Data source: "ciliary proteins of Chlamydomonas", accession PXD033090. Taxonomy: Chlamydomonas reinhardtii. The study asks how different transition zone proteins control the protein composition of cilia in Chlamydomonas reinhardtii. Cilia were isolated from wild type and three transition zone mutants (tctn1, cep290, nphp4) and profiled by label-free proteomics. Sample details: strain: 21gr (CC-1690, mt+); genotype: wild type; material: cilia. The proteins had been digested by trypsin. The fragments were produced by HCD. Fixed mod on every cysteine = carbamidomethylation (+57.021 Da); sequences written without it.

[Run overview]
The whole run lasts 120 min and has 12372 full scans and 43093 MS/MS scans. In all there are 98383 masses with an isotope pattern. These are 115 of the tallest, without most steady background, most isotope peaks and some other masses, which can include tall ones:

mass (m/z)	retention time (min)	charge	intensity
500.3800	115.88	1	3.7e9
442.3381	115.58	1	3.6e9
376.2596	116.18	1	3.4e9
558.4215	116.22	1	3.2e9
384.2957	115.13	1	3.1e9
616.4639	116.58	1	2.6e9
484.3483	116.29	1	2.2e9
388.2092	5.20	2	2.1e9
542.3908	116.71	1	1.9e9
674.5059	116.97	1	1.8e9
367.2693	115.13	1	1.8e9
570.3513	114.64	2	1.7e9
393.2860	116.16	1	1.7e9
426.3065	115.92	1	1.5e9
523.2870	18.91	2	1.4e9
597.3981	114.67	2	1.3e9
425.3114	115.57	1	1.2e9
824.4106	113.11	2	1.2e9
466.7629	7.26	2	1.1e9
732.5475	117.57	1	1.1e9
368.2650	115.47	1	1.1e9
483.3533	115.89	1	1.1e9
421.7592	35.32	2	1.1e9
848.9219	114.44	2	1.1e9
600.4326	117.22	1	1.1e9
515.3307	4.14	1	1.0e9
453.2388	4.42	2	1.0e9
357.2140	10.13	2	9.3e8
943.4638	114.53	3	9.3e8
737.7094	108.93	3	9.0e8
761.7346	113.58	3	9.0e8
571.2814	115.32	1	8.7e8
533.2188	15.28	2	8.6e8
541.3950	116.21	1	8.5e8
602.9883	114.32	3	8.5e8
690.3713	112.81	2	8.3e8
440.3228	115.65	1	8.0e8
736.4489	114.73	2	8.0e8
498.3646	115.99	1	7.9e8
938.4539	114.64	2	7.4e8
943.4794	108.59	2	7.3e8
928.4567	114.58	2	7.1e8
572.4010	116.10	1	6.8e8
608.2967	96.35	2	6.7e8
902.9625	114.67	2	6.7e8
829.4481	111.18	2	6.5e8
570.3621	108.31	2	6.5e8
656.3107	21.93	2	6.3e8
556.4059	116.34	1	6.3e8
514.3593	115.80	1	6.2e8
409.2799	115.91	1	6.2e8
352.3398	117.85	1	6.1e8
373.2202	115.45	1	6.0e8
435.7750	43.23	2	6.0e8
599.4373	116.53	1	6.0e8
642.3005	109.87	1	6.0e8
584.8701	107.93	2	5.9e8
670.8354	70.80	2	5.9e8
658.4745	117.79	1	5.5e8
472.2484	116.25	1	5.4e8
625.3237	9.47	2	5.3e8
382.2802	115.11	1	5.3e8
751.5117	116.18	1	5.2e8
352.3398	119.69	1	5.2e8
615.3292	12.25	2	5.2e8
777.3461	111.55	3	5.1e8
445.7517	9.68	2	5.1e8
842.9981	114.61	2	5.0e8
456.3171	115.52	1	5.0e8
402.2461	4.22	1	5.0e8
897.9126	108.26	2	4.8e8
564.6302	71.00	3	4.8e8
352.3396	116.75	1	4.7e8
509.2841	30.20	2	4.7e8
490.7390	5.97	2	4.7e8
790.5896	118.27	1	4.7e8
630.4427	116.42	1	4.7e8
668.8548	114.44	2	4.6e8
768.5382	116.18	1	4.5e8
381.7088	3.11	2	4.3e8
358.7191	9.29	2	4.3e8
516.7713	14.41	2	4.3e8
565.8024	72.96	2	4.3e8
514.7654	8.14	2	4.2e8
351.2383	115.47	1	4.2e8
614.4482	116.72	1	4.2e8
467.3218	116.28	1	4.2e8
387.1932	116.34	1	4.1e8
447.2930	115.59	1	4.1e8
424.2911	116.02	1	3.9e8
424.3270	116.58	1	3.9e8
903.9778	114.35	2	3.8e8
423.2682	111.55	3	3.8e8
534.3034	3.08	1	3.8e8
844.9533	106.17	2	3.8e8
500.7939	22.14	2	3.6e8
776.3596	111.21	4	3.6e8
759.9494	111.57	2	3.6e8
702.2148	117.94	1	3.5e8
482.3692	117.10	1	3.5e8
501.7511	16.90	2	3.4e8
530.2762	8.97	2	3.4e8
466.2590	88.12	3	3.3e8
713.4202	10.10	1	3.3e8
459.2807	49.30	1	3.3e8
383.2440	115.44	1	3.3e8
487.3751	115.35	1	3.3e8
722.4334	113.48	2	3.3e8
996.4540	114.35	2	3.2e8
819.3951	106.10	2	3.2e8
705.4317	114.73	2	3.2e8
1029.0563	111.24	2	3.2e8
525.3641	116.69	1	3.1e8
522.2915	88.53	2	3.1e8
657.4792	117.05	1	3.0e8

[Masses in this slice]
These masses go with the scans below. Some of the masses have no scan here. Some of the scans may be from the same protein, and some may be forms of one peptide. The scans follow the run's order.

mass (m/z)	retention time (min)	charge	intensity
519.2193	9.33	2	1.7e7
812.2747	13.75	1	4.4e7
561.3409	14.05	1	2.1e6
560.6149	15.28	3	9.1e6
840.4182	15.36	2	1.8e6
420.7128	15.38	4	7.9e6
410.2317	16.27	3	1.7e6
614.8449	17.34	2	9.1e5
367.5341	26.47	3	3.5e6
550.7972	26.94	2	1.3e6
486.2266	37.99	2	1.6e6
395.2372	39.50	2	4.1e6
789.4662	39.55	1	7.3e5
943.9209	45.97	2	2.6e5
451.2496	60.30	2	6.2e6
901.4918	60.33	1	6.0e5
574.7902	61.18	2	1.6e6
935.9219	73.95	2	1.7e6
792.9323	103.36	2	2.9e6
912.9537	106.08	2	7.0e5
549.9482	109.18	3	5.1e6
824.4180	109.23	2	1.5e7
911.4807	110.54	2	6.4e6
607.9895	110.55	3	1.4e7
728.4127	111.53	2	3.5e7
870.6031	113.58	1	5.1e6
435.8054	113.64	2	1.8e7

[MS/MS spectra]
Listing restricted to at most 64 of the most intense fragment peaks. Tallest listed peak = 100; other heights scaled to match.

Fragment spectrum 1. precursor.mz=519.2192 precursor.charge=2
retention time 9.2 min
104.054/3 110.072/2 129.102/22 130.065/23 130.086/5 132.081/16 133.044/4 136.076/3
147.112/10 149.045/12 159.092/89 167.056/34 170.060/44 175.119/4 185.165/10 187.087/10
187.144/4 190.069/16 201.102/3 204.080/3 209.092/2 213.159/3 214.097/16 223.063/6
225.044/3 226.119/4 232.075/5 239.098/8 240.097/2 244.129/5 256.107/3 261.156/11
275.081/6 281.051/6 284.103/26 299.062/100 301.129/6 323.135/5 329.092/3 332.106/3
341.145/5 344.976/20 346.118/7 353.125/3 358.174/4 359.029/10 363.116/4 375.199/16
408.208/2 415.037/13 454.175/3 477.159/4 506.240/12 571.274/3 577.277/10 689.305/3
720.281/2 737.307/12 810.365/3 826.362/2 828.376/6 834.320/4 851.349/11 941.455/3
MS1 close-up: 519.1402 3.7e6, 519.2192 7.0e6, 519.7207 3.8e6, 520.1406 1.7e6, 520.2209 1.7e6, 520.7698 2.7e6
Ion assignments: M immonium = 104.054; y1-H2O = 129.102; y1-NH3 = 130.086; C(cam) immonium = 133.044; y1 = 147.112; W immonium = 159.092; y2-NH3 = 244.129; y2 = 261.156; b2-NH3 = 284.103; b2 = 301.129; int(NCA) = 346.118; y3-NH3 = 358.174; int(CAM) = 363.116; y3 = 375.199; int(NCAM) = 477.159; y4 = 506.240; y5 = 577.277; y6-NH3 = 720.281; y6 = 737.307; y7-NH3 = 834.320; y7 = 851.349
Possible sequences:
1) WNCAMNNK	very high, 99%
Source protein: Calcium-transporting ATPase (CHLRE_02g145100v5, A0A2K3E3U6)

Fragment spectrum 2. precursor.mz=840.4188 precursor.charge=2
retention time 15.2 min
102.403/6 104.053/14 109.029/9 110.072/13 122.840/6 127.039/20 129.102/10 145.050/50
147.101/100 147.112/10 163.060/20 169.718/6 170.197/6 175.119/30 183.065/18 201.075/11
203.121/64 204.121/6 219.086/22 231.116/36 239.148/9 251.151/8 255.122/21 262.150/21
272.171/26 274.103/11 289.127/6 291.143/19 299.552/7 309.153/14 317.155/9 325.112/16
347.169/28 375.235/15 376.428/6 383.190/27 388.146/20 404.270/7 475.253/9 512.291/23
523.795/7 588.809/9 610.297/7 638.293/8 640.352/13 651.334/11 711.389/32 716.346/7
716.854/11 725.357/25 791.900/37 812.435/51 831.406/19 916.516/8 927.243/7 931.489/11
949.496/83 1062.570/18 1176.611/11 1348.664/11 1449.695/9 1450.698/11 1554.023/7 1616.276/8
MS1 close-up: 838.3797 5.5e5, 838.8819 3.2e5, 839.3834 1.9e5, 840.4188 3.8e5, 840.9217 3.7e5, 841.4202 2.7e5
Ion assignments: M immonium = 104.053; H immonium = 110.072; y1 = 175.119; a2 = 203.121; b2 = 231.116; int(IH) = 251.151; y2 = 262.150; int(TGD) = 274.103; y3 = 375.235; int(TGDN) = 388.146; y8++ = 475.253; y4 = 512.291; y10++ = 588.809; y5 = 640.352; y6 = 711.389; y13-H2O++ = 716.346; y13-NH3++ = 716.854; y13++ = 725.357; y7 = 812.435; precursor-H2O++ = 831.406; y8-H2O = 931.489; y8 = 949.496; y9 = 1062.570; y10 = 1176.611; y12 = 1348.664; y13 = 1449.695; y13 isotope = 1450.698
Possible sequences:
1) MVTGDNIHTAQHISR	very high, 99%
Source protein: Calcium-transporting ATPase (CHLRE_02g145100v5, A0A2K3E3U6)

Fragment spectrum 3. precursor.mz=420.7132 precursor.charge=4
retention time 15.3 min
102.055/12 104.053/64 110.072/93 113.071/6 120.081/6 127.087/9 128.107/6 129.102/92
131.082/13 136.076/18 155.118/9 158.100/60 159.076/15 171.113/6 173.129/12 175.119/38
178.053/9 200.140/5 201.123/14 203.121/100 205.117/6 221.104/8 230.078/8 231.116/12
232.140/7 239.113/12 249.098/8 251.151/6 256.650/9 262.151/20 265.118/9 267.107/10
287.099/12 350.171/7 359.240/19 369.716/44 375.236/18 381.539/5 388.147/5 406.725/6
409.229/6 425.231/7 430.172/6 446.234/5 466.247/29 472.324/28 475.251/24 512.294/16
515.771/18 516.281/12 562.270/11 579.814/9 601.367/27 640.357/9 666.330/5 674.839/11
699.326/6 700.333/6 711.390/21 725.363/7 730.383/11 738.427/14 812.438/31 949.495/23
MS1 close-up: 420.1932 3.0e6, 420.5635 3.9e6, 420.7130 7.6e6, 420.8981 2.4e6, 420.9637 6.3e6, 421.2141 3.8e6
The same neutral mass as scan 2, in a different charge state and at about the same time. Shared peaks include that scan's y3, y4, y5, y6, y7, y8, y8++ and y13++.
Ion assignments: M immonium = 104.053; H immonium = 110.072; int(TG-CO) = 131.082; int(TG) = 159.076; int(VT-CO) = 173.129; y1 = 175.119; int(VT) = 201.123; a2 = 203.121; int(HT-H2O) = 221.104; int(DN) = 230.078; b2 = 231.116; int(HT) = 239.113; int(IH) = 251.151; y4++ = 256.650; y2 = 262.151; int(GDN) = 287.099; y3 = 375.236; int(TGDN) = 388.147; y7++ = 406.725; y8-H2O++ = 466.247; y8++ = 475.251; y4 = 512.294; y10-H2O++ = 579.814; y5 = 640.357; y12-NH3++ = 666.330; y12++ = 674.839; y6 = 711.390; y13++ = 725.363; y7 = 812.438; y8 = 949.495
Possible sequences:
1) MVTGDNIHTAQHISR	very high, 99%
Source protein: Calcium-transporting ATPase (CHLRE_02g145100v5, A0A2K3E3U6)
Likely interfering peptide: TKYEHELALR/3 at m/z 420.56, with y3 = 359.240; y4 = 472.324; y5 = 601.367; y6 = 738.427

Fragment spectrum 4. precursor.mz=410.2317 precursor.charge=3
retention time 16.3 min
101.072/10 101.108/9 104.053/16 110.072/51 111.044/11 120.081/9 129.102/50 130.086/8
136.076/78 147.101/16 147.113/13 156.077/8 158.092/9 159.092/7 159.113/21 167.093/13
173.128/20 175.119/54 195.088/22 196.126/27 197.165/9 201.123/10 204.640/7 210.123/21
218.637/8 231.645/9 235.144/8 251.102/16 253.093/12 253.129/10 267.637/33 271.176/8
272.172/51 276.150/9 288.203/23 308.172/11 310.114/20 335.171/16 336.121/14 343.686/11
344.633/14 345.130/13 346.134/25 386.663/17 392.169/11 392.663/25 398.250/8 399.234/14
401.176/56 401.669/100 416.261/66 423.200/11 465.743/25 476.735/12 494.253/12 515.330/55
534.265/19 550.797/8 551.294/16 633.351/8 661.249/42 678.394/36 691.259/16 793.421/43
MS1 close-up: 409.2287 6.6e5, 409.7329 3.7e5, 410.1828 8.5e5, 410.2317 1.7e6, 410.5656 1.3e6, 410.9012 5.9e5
Ion assignments: Q immonium = 101.072; a1 = 101.108; H immonium = 110.072; Y immonium = 136.076; y1-NH3 = 158.092; int(GH-CO) = 167.093; y1 = 175.119; int(GH) = 195.088; b4-NH3++ = 210.123; b4++ = 218.637; int(HD) = 253.093; b5-NH3++ = 267.637; y2-NH3 = 271.176; b5++ = 276.150; y2 = 288.203; int(LGH) = 308.172; int(GHD) = 310.114; y3-H2O = 398.250; y3-NH3 = 399.234; y3 = 416.261; int(LGHD) = 423.200; y7++ = 465.743; y8++ = 494.253; y4 = 515.330; b5-NH3 = 534.265; y9++ = 550.797; b5 = 551.294; y5 = 678.394; y6 = 793.421
Possible sequences:
1) KLGHDYVQLR	very high, 99%
Source protein: Calcium-transporting ATPase (CHLRE_02g145100v5, A0A2K3E3U6)

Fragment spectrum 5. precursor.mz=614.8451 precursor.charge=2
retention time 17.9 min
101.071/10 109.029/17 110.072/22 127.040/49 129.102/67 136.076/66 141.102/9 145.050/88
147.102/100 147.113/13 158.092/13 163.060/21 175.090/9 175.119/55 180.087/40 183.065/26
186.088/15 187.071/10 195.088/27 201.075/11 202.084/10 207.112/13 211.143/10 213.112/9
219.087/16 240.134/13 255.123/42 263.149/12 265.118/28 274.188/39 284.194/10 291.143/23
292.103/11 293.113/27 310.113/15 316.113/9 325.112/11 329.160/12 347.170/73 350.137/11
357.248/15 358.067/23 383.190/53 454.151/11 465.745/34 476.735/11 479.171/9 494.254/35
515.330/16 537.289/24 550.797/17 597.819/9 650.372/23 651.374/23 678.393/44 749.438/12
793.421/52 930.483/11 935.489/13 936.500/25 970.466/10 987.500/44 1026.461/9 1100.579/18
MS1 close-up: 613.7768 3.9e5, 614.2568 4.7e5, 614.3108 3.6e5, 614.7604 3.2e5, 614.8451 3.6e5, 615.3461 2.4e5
The same neutral mass as scan 4, at another charge, but 2 min later. Recurring here: scan 4's y1, y4, y5, y6, y7++, y8++ and y9++.
Ion assignments: Q immonium = 101.071; H immonium = 110.072; Y immonium = 136.076; y1-NH3 = 158.092; y1 = 175.119; int(GHD) = 310.113; y7++ = 465.745; y8++ = 494.254; y4 = 515.330; y9++ = 550.797; y5 = 678.393; y6 = 793.421; y7 = 930.483; y8-NH3 = 970.466; y8 = 987.500; y9 = 1100.579
Possible sequences:
1) KLGHDYVQLR	very high, 99%
Source protein: Calcium-transporting ATPase (CHLRE_02g145100v5, A0A2K3E3U6)

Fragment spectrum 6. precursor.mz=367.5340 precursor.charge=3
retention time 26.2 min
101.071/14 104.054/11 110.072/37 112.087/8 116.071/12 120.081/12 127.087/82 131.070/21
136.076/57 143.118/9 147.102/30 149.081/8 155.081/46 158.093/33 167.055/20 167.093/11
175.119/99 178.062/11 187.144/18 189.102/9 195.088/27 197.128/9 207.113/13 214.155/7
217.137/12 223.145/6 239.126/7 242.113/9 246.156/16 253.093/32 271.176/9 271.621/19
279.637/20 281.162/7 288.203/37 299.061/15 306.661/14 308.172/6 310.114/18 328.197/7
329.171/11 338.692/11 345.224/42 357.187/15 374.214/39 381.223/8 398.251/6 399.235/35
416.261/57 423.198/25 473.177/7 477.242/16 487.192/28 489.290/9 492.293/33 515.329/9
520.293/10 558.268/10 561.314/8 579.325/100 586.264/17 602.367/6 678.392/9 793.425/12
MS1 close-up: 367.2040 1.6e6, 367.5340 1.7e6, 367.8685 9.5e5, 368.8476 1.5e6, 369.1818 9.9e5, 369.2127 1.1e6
Against scan 4, the neutral mass is about 128.09 Da lighter. The peaks in common include scan 4's y1, y2, y3, y4, y5 and y6. Shifted by that mass: that scan's b5 to 423.198 (b4 here).
Ion assignments: Q immonium = 101.071; H immonium = 110.072; R-NH3 immonium = 112.087; Y immonium = 136.076; a2 = 143.118; y1-NH3 = 158.093; y1 = 175.119; y2-NH3 = 271.176; y2 = 288.203; b3 = 308.172; int(GHD) = 310.114; y3-H2O = 398.251; y3-NH3 = 399.235; y3 = 416.261; b4 = 423.198; int(GHDY) = 473.177; y4 = 515.329; a5 = 558.268; b5 = 586.264; y5 = 678.392; y6 = 793.425
Possible sequences:
1) LGHDYVQLR	very high, 99%
Source protein: Calcium-transporting ATPase (CHLRE_02g145100v5, A0A2K3E3U6)

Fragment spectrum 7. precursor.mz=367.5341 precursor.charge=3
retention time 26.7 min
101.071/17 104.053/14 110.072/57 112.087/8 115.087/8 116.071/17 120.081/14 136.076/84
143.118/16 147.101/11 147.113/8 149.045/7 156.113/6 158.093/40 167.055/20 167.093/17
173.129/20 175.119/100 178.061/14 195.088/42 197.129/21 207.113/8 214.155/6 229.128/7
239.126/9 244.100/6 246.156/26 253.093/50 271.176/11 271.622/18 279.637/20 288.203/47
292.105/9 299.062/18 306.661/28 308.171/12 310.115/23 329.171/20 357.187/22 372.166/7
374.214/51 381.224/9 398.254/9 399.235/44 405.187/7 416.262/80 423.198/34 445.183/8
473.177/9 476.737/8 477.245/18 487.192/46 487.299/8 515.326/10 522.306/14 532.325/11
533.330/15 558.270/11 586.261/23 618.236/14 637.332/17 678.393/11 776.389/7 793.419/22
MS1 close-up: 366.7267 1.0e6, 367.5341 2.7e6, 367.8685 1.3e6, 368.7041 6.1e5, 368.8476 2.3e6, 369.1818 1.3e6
Same precursor as scan 6. Shared peaks include scan 6's b4, b5, y1, y2, y3, y4, y5 and y6.
Ion assignments: Q immonium = 101.071; H immonium = 110.072; R-NH3 immonium = 112.087; Y immonium = 136.076; a2 = 143.118; y1-NH3 = 158.093; int(GH-CO) = 167.093; y1 = 175.119; int(GH) = 195.088; int(HD) = 253.093; y2-NH3 = 271.176; y2 = 288.203; b3 = 308.171; int(GHD) = 310.115; y3-H2O = 398.254; y3-NH3 = 399.235; b4-H2O = 405.187; y3 = 416.262; b4 = 423.198; int(GHDY) = 473.177; y4 = 515.326; a5 = 558.270; b5 = 586.261; y5 = 678.393; y6-NH3 = 776.389; y6 = 793.419
Possible sequences:
1) LGHDYVQLR	very high, 99%
Source protein: Calcium-transporting ATPase (CHLRE_02g145100v5, A0A2K3E3U6)

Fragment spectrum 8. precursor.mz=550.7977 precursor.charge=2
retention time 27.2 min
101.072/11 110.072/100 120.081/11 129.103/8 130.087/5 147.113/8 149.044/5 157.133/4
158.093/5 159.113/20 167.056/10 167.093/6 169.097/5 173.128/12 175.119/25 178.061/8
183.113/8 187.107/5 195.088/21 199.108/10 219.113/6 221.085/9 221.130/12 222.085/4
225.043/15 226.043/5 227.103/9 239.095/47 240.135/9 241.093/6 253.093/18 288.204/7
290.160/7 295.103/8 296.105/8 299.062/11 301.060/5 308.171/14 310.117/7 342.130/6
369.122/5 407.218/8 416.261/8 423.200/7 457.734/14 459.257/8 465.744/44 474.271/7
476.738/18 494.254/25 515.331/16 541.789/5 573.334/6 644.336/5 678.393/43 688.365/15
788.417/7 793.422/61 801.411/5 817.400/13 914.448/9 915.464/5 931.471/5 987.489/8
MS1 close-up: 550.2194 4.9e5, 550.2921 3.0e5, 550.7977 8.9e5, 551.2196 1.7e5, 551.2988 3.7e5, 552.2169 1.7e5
The same neutral mass as scan 7, in a different charge state. Shared peaks include that scan's b3, b4, y1, y2, y3, y4, y5 and y6.
Ion assignments: Q immonium = 101.072; H immonium = 110.072; y1-NH3 = 158.093; int(GH-CO) = 167.093; y1 = 175.119; int(GH) = 195.088; int(HD) = 253.093; y2 = 288.204; b3-H2O = 290.160; b3 = 308.171; int(GHD) = 310.117; y3 = 416.261; b4 = 423.200; y7++ = 465.744; y8++ = 494.254; y4 = 515.331; precursor-H2O++ = 541.789; y5 = 678.393; y6 = 793.422
Possible sequences:
1) LGHDYVQLR	very high, 99%
Source protein: Calcium-transporting ATPase (CHLRE_02g145100v5, A0A2K3E3U6)

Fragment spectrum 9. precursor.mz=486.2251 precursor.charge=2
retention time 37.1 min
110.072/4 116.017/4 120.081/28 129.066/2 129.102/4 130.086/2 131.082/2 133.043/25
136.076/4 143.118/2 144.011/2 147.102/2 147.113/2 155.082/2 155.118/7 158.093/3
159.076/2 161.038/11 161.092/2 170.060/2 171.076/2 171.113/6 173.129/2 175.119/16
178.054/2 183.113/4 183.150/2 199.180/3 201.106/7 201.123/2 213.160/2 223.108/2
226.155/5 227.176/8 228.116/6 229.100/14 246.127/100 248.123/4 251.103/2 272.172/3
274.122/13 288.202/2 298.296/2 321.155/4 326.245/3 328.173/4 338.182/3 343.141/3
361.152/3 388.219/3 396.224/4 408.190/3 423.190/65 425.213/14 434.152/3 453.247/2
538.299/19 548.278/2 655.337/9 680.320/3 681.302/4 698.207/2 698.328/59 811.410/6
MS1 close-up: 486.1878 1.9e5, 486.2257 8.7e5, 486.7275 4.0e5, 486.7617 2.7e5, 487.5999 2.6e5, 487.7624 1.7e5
Ion assignments: a1 = 133.043; Y immonium = 136.076; y1-NH3 = 158.093; int(LS-CO) = 173.129; y1 = 175.119; int(LS-H2O) = 183.113; int(LS) = 201.123; int(SY-CO) = 223.108; a2 = 246.127; int(SY) = 251.103; b2 = 274.122; y2-NH3 = 321.155; y2 = 338.182; int(CLS-H2O) = 343.141; int(CLS) = 361.152; y3-NH3 = 408.190; y3 = 425.213; b3 = 434.152; y4 = 538.299; y5-H2O = 680.320; y5-NH3 = 681.302; y5 = 698.328; y6 = 811.410
Possible sequences:
1) CICLSYR	very high, 99%
Source protein: Calcium-transporting ATPase (CHLRE_02g145100v5, A0A2K3E3U6)

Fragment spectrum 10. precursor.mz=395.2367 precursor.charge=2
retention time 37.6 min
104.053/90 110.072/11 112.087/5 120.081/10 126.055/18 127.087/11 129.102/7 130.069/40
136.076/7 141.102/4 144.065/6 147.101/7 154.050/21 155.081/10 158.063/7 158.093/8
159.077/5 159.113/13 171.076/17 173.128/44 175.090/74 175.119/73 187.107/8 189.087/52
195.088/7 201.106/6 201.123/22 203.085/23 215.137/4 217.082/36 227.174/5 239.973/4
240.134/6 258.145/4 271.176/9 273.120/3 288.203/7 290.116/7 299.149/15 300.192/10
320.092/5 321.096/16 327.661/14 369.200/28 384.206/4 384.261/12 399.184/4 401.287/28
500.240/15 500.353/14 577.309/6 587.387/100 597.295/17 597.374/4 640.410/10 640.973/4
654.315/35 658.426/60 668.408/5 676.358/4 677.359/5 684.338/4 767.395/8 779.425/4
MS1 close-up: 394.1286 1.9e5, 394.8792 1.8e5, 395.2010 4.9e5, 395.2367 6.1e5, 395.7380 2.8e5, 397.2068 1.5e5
Ion assignments: M immonium = 104.053; R-NH3 immonium = 112.087; y1-NH3 = 158.093; int(AS) = 159.077; int(SV-CO) = 159.113; a2 = 175.090; y1 = 175.119; int(SV) = 187.107; b2 = 203.085; int(LL) = 227.174; int(ASV-H2O) = 240.134; int(ASV) = 258.145; y2-NH3 = 271.176; y2 = 288.203; b3 = 290.116; int(SVL) = 300.192; y3-NH3 = 384.261; y3 = 401.287; y4 = 500.353; y5 = 587.387; y6-H2O = 640.410; y6 = 658.426
Possible sequences:
1) MASVLLR	very high, 99%
Source protein: Calcium-transporting ATPase (CHLRE_02g145100v5, A0A2K3E3U6)
Likely interfering peptide: SELSIGPMGHR/3 at m/z 395.20, with b2 = 217.082; y3 = 369.200; y4 = 500.240; y5 = 597.295; y6 = 654.315; y7 = 767.395

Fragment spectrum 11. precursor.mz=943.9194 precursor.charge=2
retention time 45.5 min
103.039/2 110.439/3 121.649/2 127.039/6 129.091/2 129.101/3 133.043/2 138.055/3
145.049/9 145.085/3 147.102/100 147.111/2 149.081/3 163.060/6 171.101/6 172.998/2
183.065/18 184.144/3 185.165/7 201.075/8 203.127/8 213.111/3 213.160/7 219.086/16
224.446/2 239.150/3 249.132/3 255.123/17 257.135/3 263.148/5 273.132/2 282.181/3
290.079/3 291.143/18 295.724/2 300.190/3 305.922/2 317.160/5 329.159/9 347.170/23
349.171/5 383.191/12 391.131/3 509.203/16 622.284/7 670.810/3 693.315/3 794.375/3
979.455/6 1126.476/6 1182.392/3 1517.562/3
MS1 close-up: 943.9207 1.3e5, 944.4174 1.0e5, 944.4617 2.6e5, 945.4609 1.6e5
Ion assignments: y1-H2O = 129.101; C(cam) immonium = 133.043; y1 = 147.111; a2 = 185.165; b2 = 213.160; b3-H2O = 282.181; b3 = 300.190; y3 = 349.171; y4 = 509.203; y5 = 622.284; y6 = 693.315; y7 = 794.375; y10 = 979.455; y11 = 1126.476
Possible sequences:
1) VLSACETM[Oxidation]GGATAICSDK	very high, 99%
Source protein: Calcium-transporting ATPase (CHLRE_02g145100v5, A0A2K3E3U6)

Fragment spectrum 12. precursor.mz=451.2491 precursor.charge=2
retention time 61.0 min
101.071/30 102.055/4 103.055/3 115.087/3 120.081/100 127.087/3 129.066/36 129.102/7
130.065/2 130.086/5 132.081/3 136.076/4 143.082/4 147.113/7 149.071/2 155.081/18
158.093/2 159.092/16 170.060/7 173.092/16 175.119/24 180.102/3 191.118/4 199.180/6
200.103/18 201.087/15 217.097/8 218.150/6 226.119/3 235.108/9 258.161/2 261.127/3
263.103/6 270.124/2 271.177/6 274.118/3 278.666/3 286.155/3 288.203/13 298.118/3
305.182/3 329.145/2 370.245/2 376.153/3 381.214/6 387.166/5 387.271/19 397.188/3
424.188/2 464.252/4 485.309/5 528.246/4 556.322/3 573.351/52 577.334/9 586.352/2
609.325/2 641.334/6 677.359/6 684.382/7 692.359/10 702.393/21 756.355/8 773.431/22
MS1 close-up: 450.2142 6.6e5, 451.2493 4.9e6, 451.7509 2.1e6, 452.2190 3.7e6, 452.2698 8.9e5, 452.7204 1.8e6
Ion assignments: a2 = 101.071; E immonium = 102.055; int(AA-CO) = 115.087; b2 = 129.066; int(AA) = 143.082; y1-NH3 = 158.093; W immonium = 159.092; int(AE-CO) = 173.092; y1 = 175.119; b3 = 200.103; int(AE) = 201.087; int(WV-CO) = 258.161; y2-NH3 = 271.177; y4-NH3++ = 278.666; int(WV) = 286.155; y2 = 288.203; b4 = 329.145; y3-NH3 = 370.245; int(AEW) = 387.166; y3 = 387.271; y4-NH3 = 556.322; y4 = 573.351; y5-H2O = 684.382; y5 = 702.393; y6 = 773.431
Possible sequences:
1) GAAEWVLR	very high, 99%
Source protein: Calcium-transporting ATPase (CHLRE_02g145100v5, A0A2K3E3U6)

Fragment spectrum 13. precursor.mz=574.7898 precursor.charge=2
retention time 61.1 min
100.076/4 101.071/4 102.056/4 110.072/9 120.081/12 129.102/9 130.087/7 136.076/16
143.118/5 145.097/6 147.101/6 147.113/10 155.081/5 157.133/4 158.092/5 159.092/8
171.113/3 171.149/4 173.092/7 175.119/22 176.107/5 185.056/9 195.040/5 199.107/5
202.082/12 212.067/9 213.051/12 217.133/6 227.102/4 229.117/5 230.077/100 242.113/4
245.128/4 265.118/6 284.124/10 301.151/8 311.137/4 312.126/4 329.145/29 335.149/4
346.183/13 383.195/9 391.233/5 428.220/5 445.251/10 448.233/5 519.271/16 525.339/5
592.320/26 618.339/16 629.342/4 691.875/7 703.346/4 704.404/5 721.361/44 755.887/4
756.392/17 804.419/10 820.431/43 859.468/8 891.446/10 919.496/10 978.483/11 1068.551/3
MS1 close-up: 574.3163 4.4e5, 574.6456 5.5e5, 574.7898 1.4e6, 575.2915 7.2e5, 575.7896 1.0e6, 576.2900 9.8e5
Ion assignments: E immonium = 102.056; F immonium = 120.081; y1-NH3 = 158.092; y1 = 175.119; a2 = 202.082; b2-H2O = 212.067; b2-NH3 = 213.051; int(VE) = 229.117; b2 = 230.077; a3 = 301.151; b3-H2O = 311.137; b3 = 329.145; y3 = 346.183; y4 = 445.251; y5 = 592.320; y6-H2O = 703.346; y6 = 721.361; y7 = 820.431; y8 = 919.496
Possible sequences:
1) DNVVEFVGNR	very high, 99%
Source protein: Calcium-transporting ATPase (CHLRE_02g145100v5, A0A2K3E3U6)
Likely interfering peptide: ATSSWVALCR/2 at m/z 575.79, with b2 = 173.092; y2 = 335.149; y3 = 448.233; y4 = 519.271; y5 = 618.339; y6 = 804.419; y7 = 891.446; y8 = 978.483

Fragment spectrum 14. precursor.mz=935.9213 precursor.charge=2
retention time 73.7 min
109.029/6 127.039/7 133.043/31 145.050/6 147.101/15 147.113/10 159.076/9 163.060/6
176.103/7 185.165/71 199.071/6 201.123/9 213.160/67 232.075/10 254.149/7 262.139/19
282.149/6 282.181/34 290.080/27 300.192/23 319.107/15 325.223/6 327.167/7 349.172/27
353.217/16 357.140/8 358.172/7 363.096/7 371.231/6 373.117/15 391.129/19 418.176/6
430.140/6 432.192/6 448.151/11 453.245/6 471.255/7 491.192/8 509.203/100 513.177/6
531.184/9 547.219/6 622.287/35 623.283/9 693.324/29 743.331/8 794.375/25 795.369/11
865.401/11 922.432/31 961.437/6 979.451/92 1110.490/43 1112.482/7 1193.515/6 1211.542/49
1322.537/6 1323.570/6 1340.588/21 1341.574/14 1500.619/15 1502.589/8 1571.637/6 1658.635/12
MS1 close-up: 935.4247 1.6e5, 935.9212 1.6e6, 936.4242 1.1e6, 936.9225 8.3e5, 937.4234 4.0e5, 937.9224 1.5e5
Compared with scan 11, this peptide measures about 16.00 Da lighter. The peaks in common include that scan's b3, y1, y3, y4, y5, y6, y7 and y10. Moved by the same mass: scan 11's y11 to 1110.490.
Ion assignments: C(cam) immonium = 133.043; y1 = 147.113; int(SA) = 159.076; a2 = 185.165; int(LS) = 201.123; b2 = 213.160; int(AC) = 232.075; y2 = 262.139; b3-H2O = 282.181; int(CE) = 290.080; b3 = 300.192; int(SAC) = 319.107; y3 = 349.172; b4-H2O = 353.217; int(CSD) = 363.096; b4 = 371.231; int(CET-H2O) = 373.117; int(CET) = 391.129; int(LSAC) = 432.192; int(SACE) = 448.151; y4-H2O = 491.192; y4 = 509.203; y5 = 622.287; y6 = 693.324; y7 = 794.375; y8 = 865.401; y9 = 922.432; y10-H2O = 961.437; y10 = 979.451; y11 = 1110.490; y12 = 1211.542; y13 = 1340.588; y14 = 1500.619; y15 = 1571.637
Possible sequences:
1) VLSACETMGGATAICSDK	very high, 99%
Source protein: Calcium-transporting ATPase (CHLRE_02g145100v5, A0A2K3E3U6)

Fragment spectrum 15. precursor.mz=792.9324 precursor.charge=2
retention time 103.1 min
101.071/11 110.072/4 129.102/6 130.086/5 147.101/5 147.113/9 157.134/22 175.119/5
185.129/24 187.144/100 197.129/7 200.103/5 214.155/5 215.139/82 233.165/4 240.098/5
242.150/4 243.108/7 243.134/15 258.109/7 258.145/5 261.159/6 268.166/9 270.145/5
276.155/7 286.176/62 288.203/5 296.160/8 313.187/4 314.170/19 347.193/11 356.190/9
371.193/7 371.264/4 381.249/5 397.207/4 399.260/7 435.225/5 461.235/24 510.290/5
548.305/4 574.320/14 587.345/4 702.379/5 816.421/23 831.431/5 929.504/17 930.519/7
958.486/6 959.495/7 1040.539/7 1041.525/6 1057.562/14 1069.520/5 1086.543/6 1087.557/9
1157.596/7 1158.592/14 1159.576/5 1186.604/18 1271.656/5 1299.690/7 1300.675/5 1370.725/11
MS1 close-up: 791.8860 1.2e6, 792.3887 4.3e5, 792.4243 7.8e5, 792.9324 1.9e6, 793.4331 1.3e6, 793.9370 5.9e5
Ion assignments: Q immonium = 101.071; y1-H2O = 129.102; y1-NH3 = 130.086; y1 = 147.113; int(IA-CO) = 157.134; int(IA) = 185.129; a2 = 187.144; b2-H2O = 197.129; int(QL-CO) = 214.155; b2 = 215.139; int(EQ-H2O) = 240.098; int(QL) = 242.150; int(NQ) = 243.108; int(LE) = 243.134; int(EQ) = 258.109; y2-H2O = 258.145; b3-H2O = 268.166; y2 = 276.155; b3 = 286.176; int(ALE-H2O) = 296.160; int(ALE) = 314.170; y3 = 347.193; int(LEQ) = 371.193; a4 = 371.264; b4-H2O = 381.249; b4 = 399.260; y4 = 461.235; b5-H2O = 510.290; y5 = 574.320; y6 = 702.379; y7 = 816.421; y8 = 929.504; y9-NH3 = 1040.539; y9 = 1057.562; y10 = 1186.604; y11 = 1299.690; y12 = 1370.725
Possible sequences:
1) TIALEQLNQINAEK	very high, 99%
Source protein: Calcium-transporting ATPase (CHLRE_02g145100v5, A0A2K3E3U6)

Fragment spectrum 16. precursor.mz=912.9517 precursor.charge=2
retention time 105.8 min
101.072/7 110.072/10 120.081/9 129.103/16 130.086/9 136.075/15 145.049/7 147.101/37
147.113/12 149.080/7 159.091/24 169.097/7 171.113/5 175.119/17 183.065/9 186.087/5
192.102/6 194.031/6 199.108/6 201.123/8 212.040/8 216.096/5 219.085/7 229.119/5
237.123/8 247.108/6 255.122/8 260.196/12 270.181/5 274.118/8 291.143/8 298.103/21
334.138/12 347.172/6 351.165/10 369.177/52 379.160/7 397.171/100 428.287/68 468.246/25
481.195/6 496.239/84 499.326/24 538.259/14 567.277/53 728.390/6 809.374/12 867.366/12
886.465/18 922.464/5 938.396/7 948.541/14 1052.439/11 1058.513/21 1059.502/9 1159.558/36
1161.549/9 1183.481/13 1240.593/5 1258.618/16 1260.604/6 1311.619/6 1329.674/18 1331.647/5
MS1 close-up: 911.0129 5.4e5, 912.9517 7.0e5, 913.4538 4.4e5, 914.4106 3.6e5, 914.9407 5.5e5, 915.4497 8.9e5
Ion assignments: Q immonium = 101.072; y1-H2O = 129.103; y1-NH3 = 130.086; y1 = 147.113; int(AP) = 169.097; int(VA) = 171.113; int(VT) = 201.123; int(TN) = 216.096; int(EV) = 229.119; y2 = 260.196; int(VVA) = 270.181; b3 = 298.103; a4 = 369.177; b4-H2O = 379.160; b4 = 397.171; y4 = 428.287; a5 = 468.246; b5 = 496.239; y5 = 499.326; b6 = 567.277; y7 = 728.390; y9 = 886.465; y11 = 1058.513; y12 = 1159.558; y13 = 1258.618; y14 = 1329.674
Possible sequences:
1) [Gln->pyro-Glu]-QGEVVAVTGDGTNDAPALK	very high, 99%
Source protein: Calcium-transporting ATPase (CHLRE_02g145100v5, A0A2K3E3U6)

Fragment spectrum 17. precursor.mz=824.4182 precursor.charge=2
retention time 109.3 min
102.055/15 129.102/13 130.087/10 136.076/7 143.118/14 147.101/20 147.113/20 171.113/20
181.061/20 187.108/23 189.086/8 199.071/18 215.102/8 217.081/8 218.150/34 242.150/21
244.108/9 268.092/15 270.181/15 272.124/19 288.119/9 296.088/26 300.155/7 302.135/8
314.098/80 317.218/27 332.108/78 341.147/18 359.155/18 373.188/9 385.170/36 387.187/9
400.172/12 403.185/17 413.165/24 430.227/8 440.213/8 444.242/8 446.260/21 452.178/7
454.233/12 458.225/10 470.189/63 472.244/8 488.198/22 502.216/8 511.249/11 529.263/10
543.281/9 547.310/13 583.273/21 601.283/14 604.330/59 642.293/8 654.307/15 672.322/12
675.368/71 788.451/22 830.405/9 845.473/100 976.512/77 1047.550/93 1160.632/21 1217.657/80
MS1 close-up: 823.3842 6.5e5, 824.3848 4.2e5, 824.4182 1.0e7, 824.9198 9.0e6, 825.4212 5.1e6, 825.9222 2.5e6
Ion assignments: a1 = 102.055; y1-H2O = 129.102; y1-NH3 = 130.087; int(GL-CO) = 143.118; y1 = 147.113; int(GL) = 171.113; int(DV-CO) = 187.108; a2 = 189.086; b2-H2O = 199.071; int(DV) = 215.102; b2 = 217.081; y2 = 218.150; int(GLA) = 242.150; int(VGL) = 270.181; int(DVG) = 272.124; int(GTE) = 288.119; int(EVA) = 300.155; int(SDV) = 302.135; b3-H2O = 314.098; y3 = 317.218; b3 = 332.108; int(SDVG) = 359.155; int(GLAM) = 373.188; int(GTEV) = 387.187; b4-H2O = 413.165; y4 = 446.260; b5-H2O = 470.189; b5 = 488.198; y5 = 547.310; b6-H2O = 583.273; b6 = 601.283; y6 = 604.330; b7-H2O = 654.307; b7 = 672.322; y7 = 675.368; y8 = 788.451; y9 = 845.473; y10 = 976.512; y11 = 1047.550; y12 = 1160.632; y13 = 1217.657
Possible sequences:
1) ESDVGLAMGIAGTEVAK	very high, 99%
Source protein: Calcium-transporting ATPase (CHLRE_02g145100v5, A0A2K3E3U6)

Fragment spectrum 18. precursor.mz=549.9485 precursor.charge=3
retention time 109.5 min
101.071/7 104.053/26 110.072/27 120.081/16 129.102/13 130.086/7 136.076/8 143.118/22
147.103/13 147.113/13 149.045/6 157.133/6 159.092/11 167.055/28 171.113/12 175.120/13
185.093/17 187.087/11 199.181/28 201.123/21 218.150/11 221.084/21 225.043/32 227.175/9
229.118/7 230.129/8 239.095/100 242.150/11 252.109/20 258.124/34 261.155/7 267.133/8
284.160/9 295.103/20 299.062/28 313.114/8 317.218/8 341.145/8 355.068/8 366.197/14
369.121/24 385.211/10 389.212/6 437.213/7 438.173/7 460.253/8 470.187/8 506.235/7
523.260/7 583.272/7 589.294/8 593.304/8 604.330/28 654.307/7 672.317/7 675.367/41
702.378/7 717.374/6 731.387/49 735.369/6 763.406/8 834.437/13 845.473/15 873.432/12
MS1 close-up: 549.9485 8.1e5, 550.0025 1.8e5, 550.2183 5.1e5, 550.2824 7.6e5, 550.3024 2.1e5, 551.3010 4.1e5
The same neutral mass as scan 17, at another charge and at about the same time. The peaks in common include that scan's b7, y1, y2, y3, y6, y7 and y9.
Ion assignments: M immonium = 104.053; y1-H2O = 129.102; y1-NH3 = 130.086; y1 = 147.113; y2-NH3 = 201.123; y2 = 218.150; int(GLA) = 242.150; y3 = 317.218; b5-H2O = 470.187; b6-H2O = 583.272; y6 = 604.330; b7-H2O = 654.307; b7 = 672.317; y7 = 675.367; y9 = 845.473
Possible sequences:
1) ESDVGLAMGIAGTEVAK	high, 90%
Source protein: Calcium-transporting ATPase (CHLRE_02g145100v5, A0A2K3E3U6)
Likely interfering peptide: AGHVEVVAALLEAGANK/3 at m/z 550.31, with y2 = 261.155; y4 = 389.212; y5 = 460.253; y6 = 589.294; b6 = 593.304; y7 = 702.378; b8 = 763.406

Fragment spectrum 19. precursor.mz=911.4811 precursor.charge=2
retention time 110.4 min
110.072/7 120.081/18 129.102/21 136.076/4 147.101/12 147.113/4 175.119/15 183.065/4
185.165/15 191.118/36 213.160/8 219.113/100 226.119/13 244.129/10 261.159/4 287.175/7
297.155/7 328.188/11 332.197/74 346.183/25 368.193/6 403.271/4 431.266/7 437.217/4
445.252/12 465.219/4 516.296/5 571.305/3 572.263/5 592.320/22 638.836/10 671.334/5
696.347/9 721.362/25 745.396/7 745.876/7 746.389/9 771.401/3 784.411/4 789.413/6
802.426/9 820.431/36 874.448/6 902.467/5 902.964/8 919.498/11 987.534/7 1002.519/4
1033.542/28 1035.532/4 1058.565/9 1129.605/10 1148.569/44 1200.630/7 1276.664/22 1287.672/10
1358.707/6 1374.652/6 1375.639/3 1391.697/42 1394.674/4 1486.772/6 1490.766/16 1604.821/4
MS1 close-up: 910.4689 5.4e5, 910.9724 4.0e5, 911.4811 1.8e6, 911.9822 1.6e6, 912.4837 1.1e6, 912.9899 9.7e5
Against scan 13, the neutral mass is about 673.38 Da heavier. Shared peaks include that scan's y1, y3, y4, y5, y6, y7 and y8. Shifted by that mass: scan 13's b3 to 1002.519 (b9 here).
Ion assignments: F immonium = 120.081; y1 = 175.119; int(LV-CO) = 185.165; a2 = 191.118; int(LV) = 213.160; b2 = 219.113; int(DK) = 244.129; int(FL) = 261.159; int(LVD) = 328.188; b3 = 332.197; y3 = 346.183; a4 = 403.271; b4 = 431.266; y4 = 445.252; y5 = 592.320; y11++ = 638.836; y12++ = 696.347; y6 = 721.362; y13++ = 745.876; b7-H2O = 771.401; b7 = 789.413; y14++ = 802.426; y7 = 820.431; precursor-H2O++ = 902.467; precursor-NH3++ = 902.964; y8 = 919.498; b9 = 1002.519; y9 = 1033.542; y10 = 1148.569; y11 = 1276.664; y12-NH3 = 1374.652; y12 = 1391.697; y13 = 1490.766
Possible sequences:
1) AFLVDKDNVVEFVGNR	very high, 99%
Source protein: Calcium-transporting ATPase (CHLRE_02g145100v5, A0A2K3E3U6)

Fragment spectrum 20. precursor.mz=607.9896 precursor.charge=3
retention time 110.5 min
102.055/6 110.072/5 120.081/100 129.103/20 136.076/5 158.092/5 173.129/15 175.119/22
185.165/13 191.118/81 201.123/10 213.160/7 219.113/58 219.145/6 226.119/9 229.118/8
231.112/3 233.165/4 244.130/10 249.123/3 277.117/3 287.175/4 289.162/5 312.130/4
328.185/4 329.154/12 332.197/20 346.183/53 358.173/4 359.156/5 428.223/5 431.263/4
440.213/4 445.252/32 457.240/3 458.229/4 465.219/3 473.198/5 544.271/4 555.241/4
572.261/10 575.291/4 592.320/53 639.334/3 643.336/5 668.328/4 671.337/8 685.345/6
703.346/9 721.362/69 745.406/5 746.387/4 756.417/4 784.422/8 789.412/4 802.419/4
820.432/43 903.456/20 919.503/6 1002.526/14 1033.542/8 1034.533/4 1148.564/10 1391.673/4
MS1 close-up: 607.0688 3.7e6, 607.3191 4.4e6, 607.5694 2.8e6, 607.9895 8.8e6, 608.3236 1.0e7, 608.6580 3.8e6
Same neutral mass as scan 19, in a different charge state and at about the same time. Shared peaks include that scan's y4, y5, y6, y7, y8, y9, y10 and y14++.
Ion assignments: E immonium = 102.055; F immonium = 120.081; y1-NH3 = 158.092; y1 = 175.119; int(LV-CO) = 185.165; a2 = 191.118; int(VE-CO) = 201.123; int(LV) = 213.160; b2 = 219.113; int(VE) = 229.118; int(DK) = 244.130; int(EF-CO) = 249.123; int(EF) = 277.117; y2 = 289.162; int(LVD) = 328.185; y3-NH3 = 329.154; b3 = 332.197; y3 = 346.183; int(KDN) = 358.173; int(DKD) = 359.156; y4-NH3 = 428.223; b4 = 431.263; y4 = 445.252; int(KDNV) = 457.240; int(DKDN) = 473.198; y5-NH3 = 575.291; y5 = 592.320; y6-H2O = 703.346; y6 = 721.362; b7 = 789.412; y14++ = 802.419; y7 = 820.432; b8 = 903.456; y8 = 919.503; b9 = 1002.526; y9 = 1033.542; y10 = 1148.564
Possible sequences:
1) AFLVDKDNVVEFVGNR	very high, 99%
Source protein: Calcium-transporting ATPase (CHLRE_02g145100v5, A0A2K3E3U6)

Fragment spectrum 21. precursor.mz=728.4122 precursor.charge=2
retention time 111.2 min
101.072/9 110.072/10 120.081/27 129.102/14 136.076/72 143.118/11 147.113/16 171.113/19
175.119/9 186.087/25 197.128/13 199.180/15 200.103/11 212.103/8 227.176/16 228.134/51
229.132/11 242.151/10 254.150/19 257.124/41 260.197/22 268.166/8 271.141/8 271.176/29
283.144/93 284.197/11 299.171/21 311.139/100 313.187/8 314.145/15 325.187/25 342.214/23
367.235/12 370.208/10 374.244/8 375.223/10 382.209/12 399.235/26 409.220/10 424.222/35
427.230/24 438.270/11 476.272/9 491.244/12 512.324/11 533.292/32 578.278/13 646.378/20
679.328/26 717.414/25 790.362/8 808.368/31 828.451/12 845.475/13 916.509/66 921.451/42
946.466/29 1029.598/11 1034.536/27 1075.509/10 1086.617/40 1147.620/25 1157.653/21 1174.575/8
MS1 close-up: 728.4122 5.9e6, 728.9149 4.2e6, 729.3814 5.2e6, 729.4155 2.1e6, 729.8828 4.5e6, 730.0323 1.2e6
Ion assignments: Q immonium = 101.072; y1-H2O = 129.102; a2 = 143.118; y1 = 147.113; b2 = 171.113; int(GGA) = 186.087; int(GAA) = 200.103; b3 = 228.134; int(AGI) = 242.151; int(GGAA) = 257.124; y2 = 260.197; int(AQA) = 271.141; a4 = 271.176; b4 = 299.171; int(IAQ) = 313.187; a5 = 342.214; b5 = 370.208; y3 = 375.223; a6 = 399.235; b6-H2O = 409.220; b6 = 427.230; y4 = 476.272; y5 = 533.292; y6 = 646.378; y7 = 717.414; y8-NH3 = 828.451; y8 = 845.475; y9 = 916.509; y10 = 1029.598; y11 = 1086.617; y12 = 1157.653
Possible sequences:
1) LGGAAGIAQALGTDLK	very high, 99%
Source protein: Calcium-transporting ATPase (CHLRE_02g145100v5, A0A2K3E3U6)
Likely interfering peptide: YFLLLETSTQDK/2 at m/z 729.38, with b2 = 311.139; b3 = 424.222; y4 = 491.244; y5 = 578.278; y6 = 679.328; y7 = 808.368; y8 = 921.451; y9 = 1034.536; y10 = 1147.620

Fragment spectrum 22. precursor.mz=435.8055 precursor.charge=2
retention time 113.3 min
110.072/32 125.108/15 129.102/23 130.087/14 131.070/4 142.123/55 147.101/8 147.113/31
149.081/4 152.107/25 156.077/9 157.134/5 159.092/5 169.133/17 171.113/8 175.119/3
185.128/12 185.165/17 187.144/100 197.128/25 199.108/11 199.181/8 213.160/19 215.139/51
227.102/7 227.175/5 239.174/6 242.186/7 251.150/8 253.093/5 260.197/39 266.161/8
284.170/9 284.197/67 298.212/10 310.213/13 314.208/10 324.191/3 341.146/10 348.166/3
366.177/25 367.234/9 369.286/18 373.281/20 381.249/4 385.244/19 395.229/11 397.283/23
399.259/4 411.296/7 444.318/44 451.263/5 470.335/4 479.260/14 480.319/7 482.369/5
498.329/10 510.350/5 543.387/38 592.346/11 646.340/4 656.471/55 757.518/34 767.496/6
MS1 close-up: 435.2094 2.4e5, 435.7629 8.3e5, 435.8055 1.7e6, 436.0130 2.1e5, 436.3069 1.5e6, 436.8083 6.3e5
Ion assignments: y1-H2O = 129.102; y1-NH3 = 130.087; y1 = 147.113; int(AL-CO) = 157.134; int(VA) = 171.113; int(AL) = 185.128; int(LV-CO) = 185.165; a2 = 187.144; b2-H2O = 197.128; int(LL-CO) = 199.181; int(LV) = 213.160; b2 = 215.139; int(LL) = 227.175; y2-H2O = 242.186; y2 = 260.197; int(LVA) = 284.197; int(ALL) = 298.212; b3-H2O = 310.213; int(TLV) = 314.208; y3 = 373.281; int(TLVA) = 385.244; int(LVAL) = 397.283; y4 = 444.318; a5 = 470.335; b5-H2O = 480.319; b5 = 498.329; y5 = 543.387; y6 = 656.471; y7 = 757.518
Possible sequences:
1) LTLVALLK	very high, 99%
Source protein: Calcium-transporting ATPase (CHLRE_02g145100v5, A0A2K3E3U6)

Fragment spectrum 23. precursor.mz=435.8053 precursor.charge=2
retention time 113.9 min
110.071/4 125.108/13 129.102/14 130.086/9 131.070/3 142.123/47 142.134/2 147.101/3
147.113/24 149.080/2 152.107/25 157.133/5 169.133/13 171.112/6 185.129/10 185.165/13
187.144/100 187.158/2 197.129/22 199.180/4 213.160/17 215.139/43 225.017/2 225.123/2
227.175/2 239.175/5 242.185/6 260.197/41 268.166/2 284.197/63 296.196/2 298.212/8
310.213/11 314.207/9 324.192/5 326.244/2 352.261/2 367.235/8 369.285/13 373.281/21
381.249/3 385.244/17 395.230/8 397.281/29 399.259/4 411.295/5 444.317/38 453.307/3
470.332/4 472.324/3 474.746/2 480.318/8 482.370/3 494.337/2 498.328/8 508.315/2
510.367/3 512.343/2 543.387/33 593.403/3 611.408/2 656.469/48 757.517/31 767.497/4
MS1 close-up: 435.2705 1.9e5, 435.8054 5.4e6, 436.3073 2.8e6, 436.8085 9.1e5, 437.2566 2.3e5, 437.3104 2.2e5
Same precursor as scan 22. Shared peaks include that scan's b5, y1, y2, y3, y4, y5, y6 and y7.
Ion assignments: y1-H2O = 129.102; y1-NH3 = 130.086; y1 = 147.113; int(AL-CO) = 157.133; int(VA) = 171.112; int(AL) = 185.129; int(LV-CO) = 185.165; a2 = 187.144; b2-H2O = 197.129; int(LL-CO) = 199.180; int(LV) = 213.160; b2 = 215.139; int(LL) = 227.175; y2-H2O = 242.185; y2 = 260.197; int(LVA) = 284.197; int(TLV-H2O) = 296.196; int(ALL) = 298.212; b3-H2O = 310.213; int(TLV) = 314.207; y3 = 373.281; int(TLVA) = 385.244; int(LVAL) = 397.281; y4 = 444.317; a5 = 470.332; b5-H2O = 480.318; b5 = 498.328; y5 = 543.387; b6-H2O = 593.403; b6 = 611.408; y6 = 656.469; y7 = 757.517
Possible sequences:
1) LTLVALLK	very high, 99%
Source protein: Calcium-transporting ATPase (CHLRE_02g145100v5, A0A2K3E3U6)

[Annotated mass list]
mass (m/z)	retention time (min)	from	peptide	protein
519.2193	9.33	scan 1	WNCAMNNK	Calcium-transporting ATPase (A0A2K3E3U6)
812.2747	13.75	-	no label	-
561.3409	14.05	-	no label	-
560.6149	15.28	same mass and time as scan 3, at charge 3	MVTGDNIHTAQHISR	Calcium-transporting ATPase (A0A2K3E3U6)
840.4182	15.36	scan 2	MVTGDNIHTAQHISR	Calcium-transporting ATPase (A0A2K3E3U6)
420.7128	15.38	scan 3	MVTGDNIHTAQHISR	Calcium-transporting ATPase (A0A2K3E3U6)
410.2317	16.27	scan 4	KLGHDYVQLR	Calcium-transporting ATPase (A0A2K3E3U6)
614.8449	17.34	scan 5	KLGHDYVQLR	Calcium-transporting ATPase (A0A2K3E3U6)
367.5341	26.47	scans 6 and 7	LGHDYVQLR	Calcium-transporting ATPase (A0A2K3E3U6)
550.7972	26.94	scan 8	LGHDYVQLR	Calcium-transporting ATPase (A0A2K3E3U6)
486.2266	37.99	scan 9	CICLSYR	Calcium-transporting ATPase (A0A2K3E3U6)
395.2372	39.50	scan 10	MASVLLR	Calcium-transporting ATPase (A0A2K3E3U6)
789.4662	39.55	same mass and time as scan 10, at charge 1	MASVLLR	Calcium-transporting ATPase (A0A2K3E3U6)
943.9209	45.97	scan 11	VLSACETM[Oxidation]GGATAICSDK	Calcium-transporting ATPase (A0A2K3E3U6)
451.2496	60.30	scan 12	GAAEWVLR	Calcium-transporting ATPase (A0A2K3E3U6)
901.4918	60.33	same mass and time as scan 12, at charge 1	GAAEWVLR	Calcium-transporting ATPase (A0A2K3E3U6)
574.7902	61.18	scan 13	DNVVEFVGNR	Calcium-transporting ATPase (A0A2K3E3U6)
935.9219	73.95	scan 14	VLSACETMGGATAICSDK	Calcium-transporting ATPase (A0A2K3E3U6)
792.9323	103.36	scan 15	TIALEQLNQINAEK	Calcium-transporting ATPase (A0A2K3E3U6)
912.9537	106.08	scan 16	[Gln->pyro-Glu]-QGEVVAVTGDGTNDAPALK	Calcium-transporting ATPase (A0A2K3E3U6)
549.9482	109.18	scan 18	ESDVGLAMGIAGTEVAK	Calcium-transporting ATPase (A0A2K3E3U6)
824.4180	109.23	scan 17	ESDVGLAMGIAGTEVAK	Calcium-transporting ATPase (A0A2K3E3U6)
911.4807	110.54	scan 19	AFLVDKDNVVEFVGNR	Calcium-transporting ATPase (A0A2K3E3U6)
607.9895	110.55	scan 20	AFLVDKDNVVEFVGNR	Calcium-transporting ATPase (A0A2K3E3U6)
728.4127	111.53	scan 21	LGGAAGIAQALGTDLK	Calcium-transporting ATPase (A0A2K3E3U6)
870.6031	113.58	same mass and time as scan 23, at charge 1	LTLVALLK	Calcium-transporting ATPase (A0A2K3E3U6)
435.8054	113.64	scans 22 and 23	LTLVALLK	Calcium-transporting ATPase (A0A2K3E3U6)

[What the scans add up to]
- Scans 1, 2, 3, 4, 5, 6, 7, 8, 9, 10, 11, 12, 13, 14, 15, 16, 17, 18, 19, 20, 21, 22 and 23: 15 peptides of Calcium-transporting ATPase (CHLRE_02g145100v5, A0A2K3E3U6). These scans cover residues 23-36, 44-59, 363-380, 420-443, 454-463, 482-488, 501-508, 545-551, 607-621, 665-672 and 674-709 of its 1184 residues.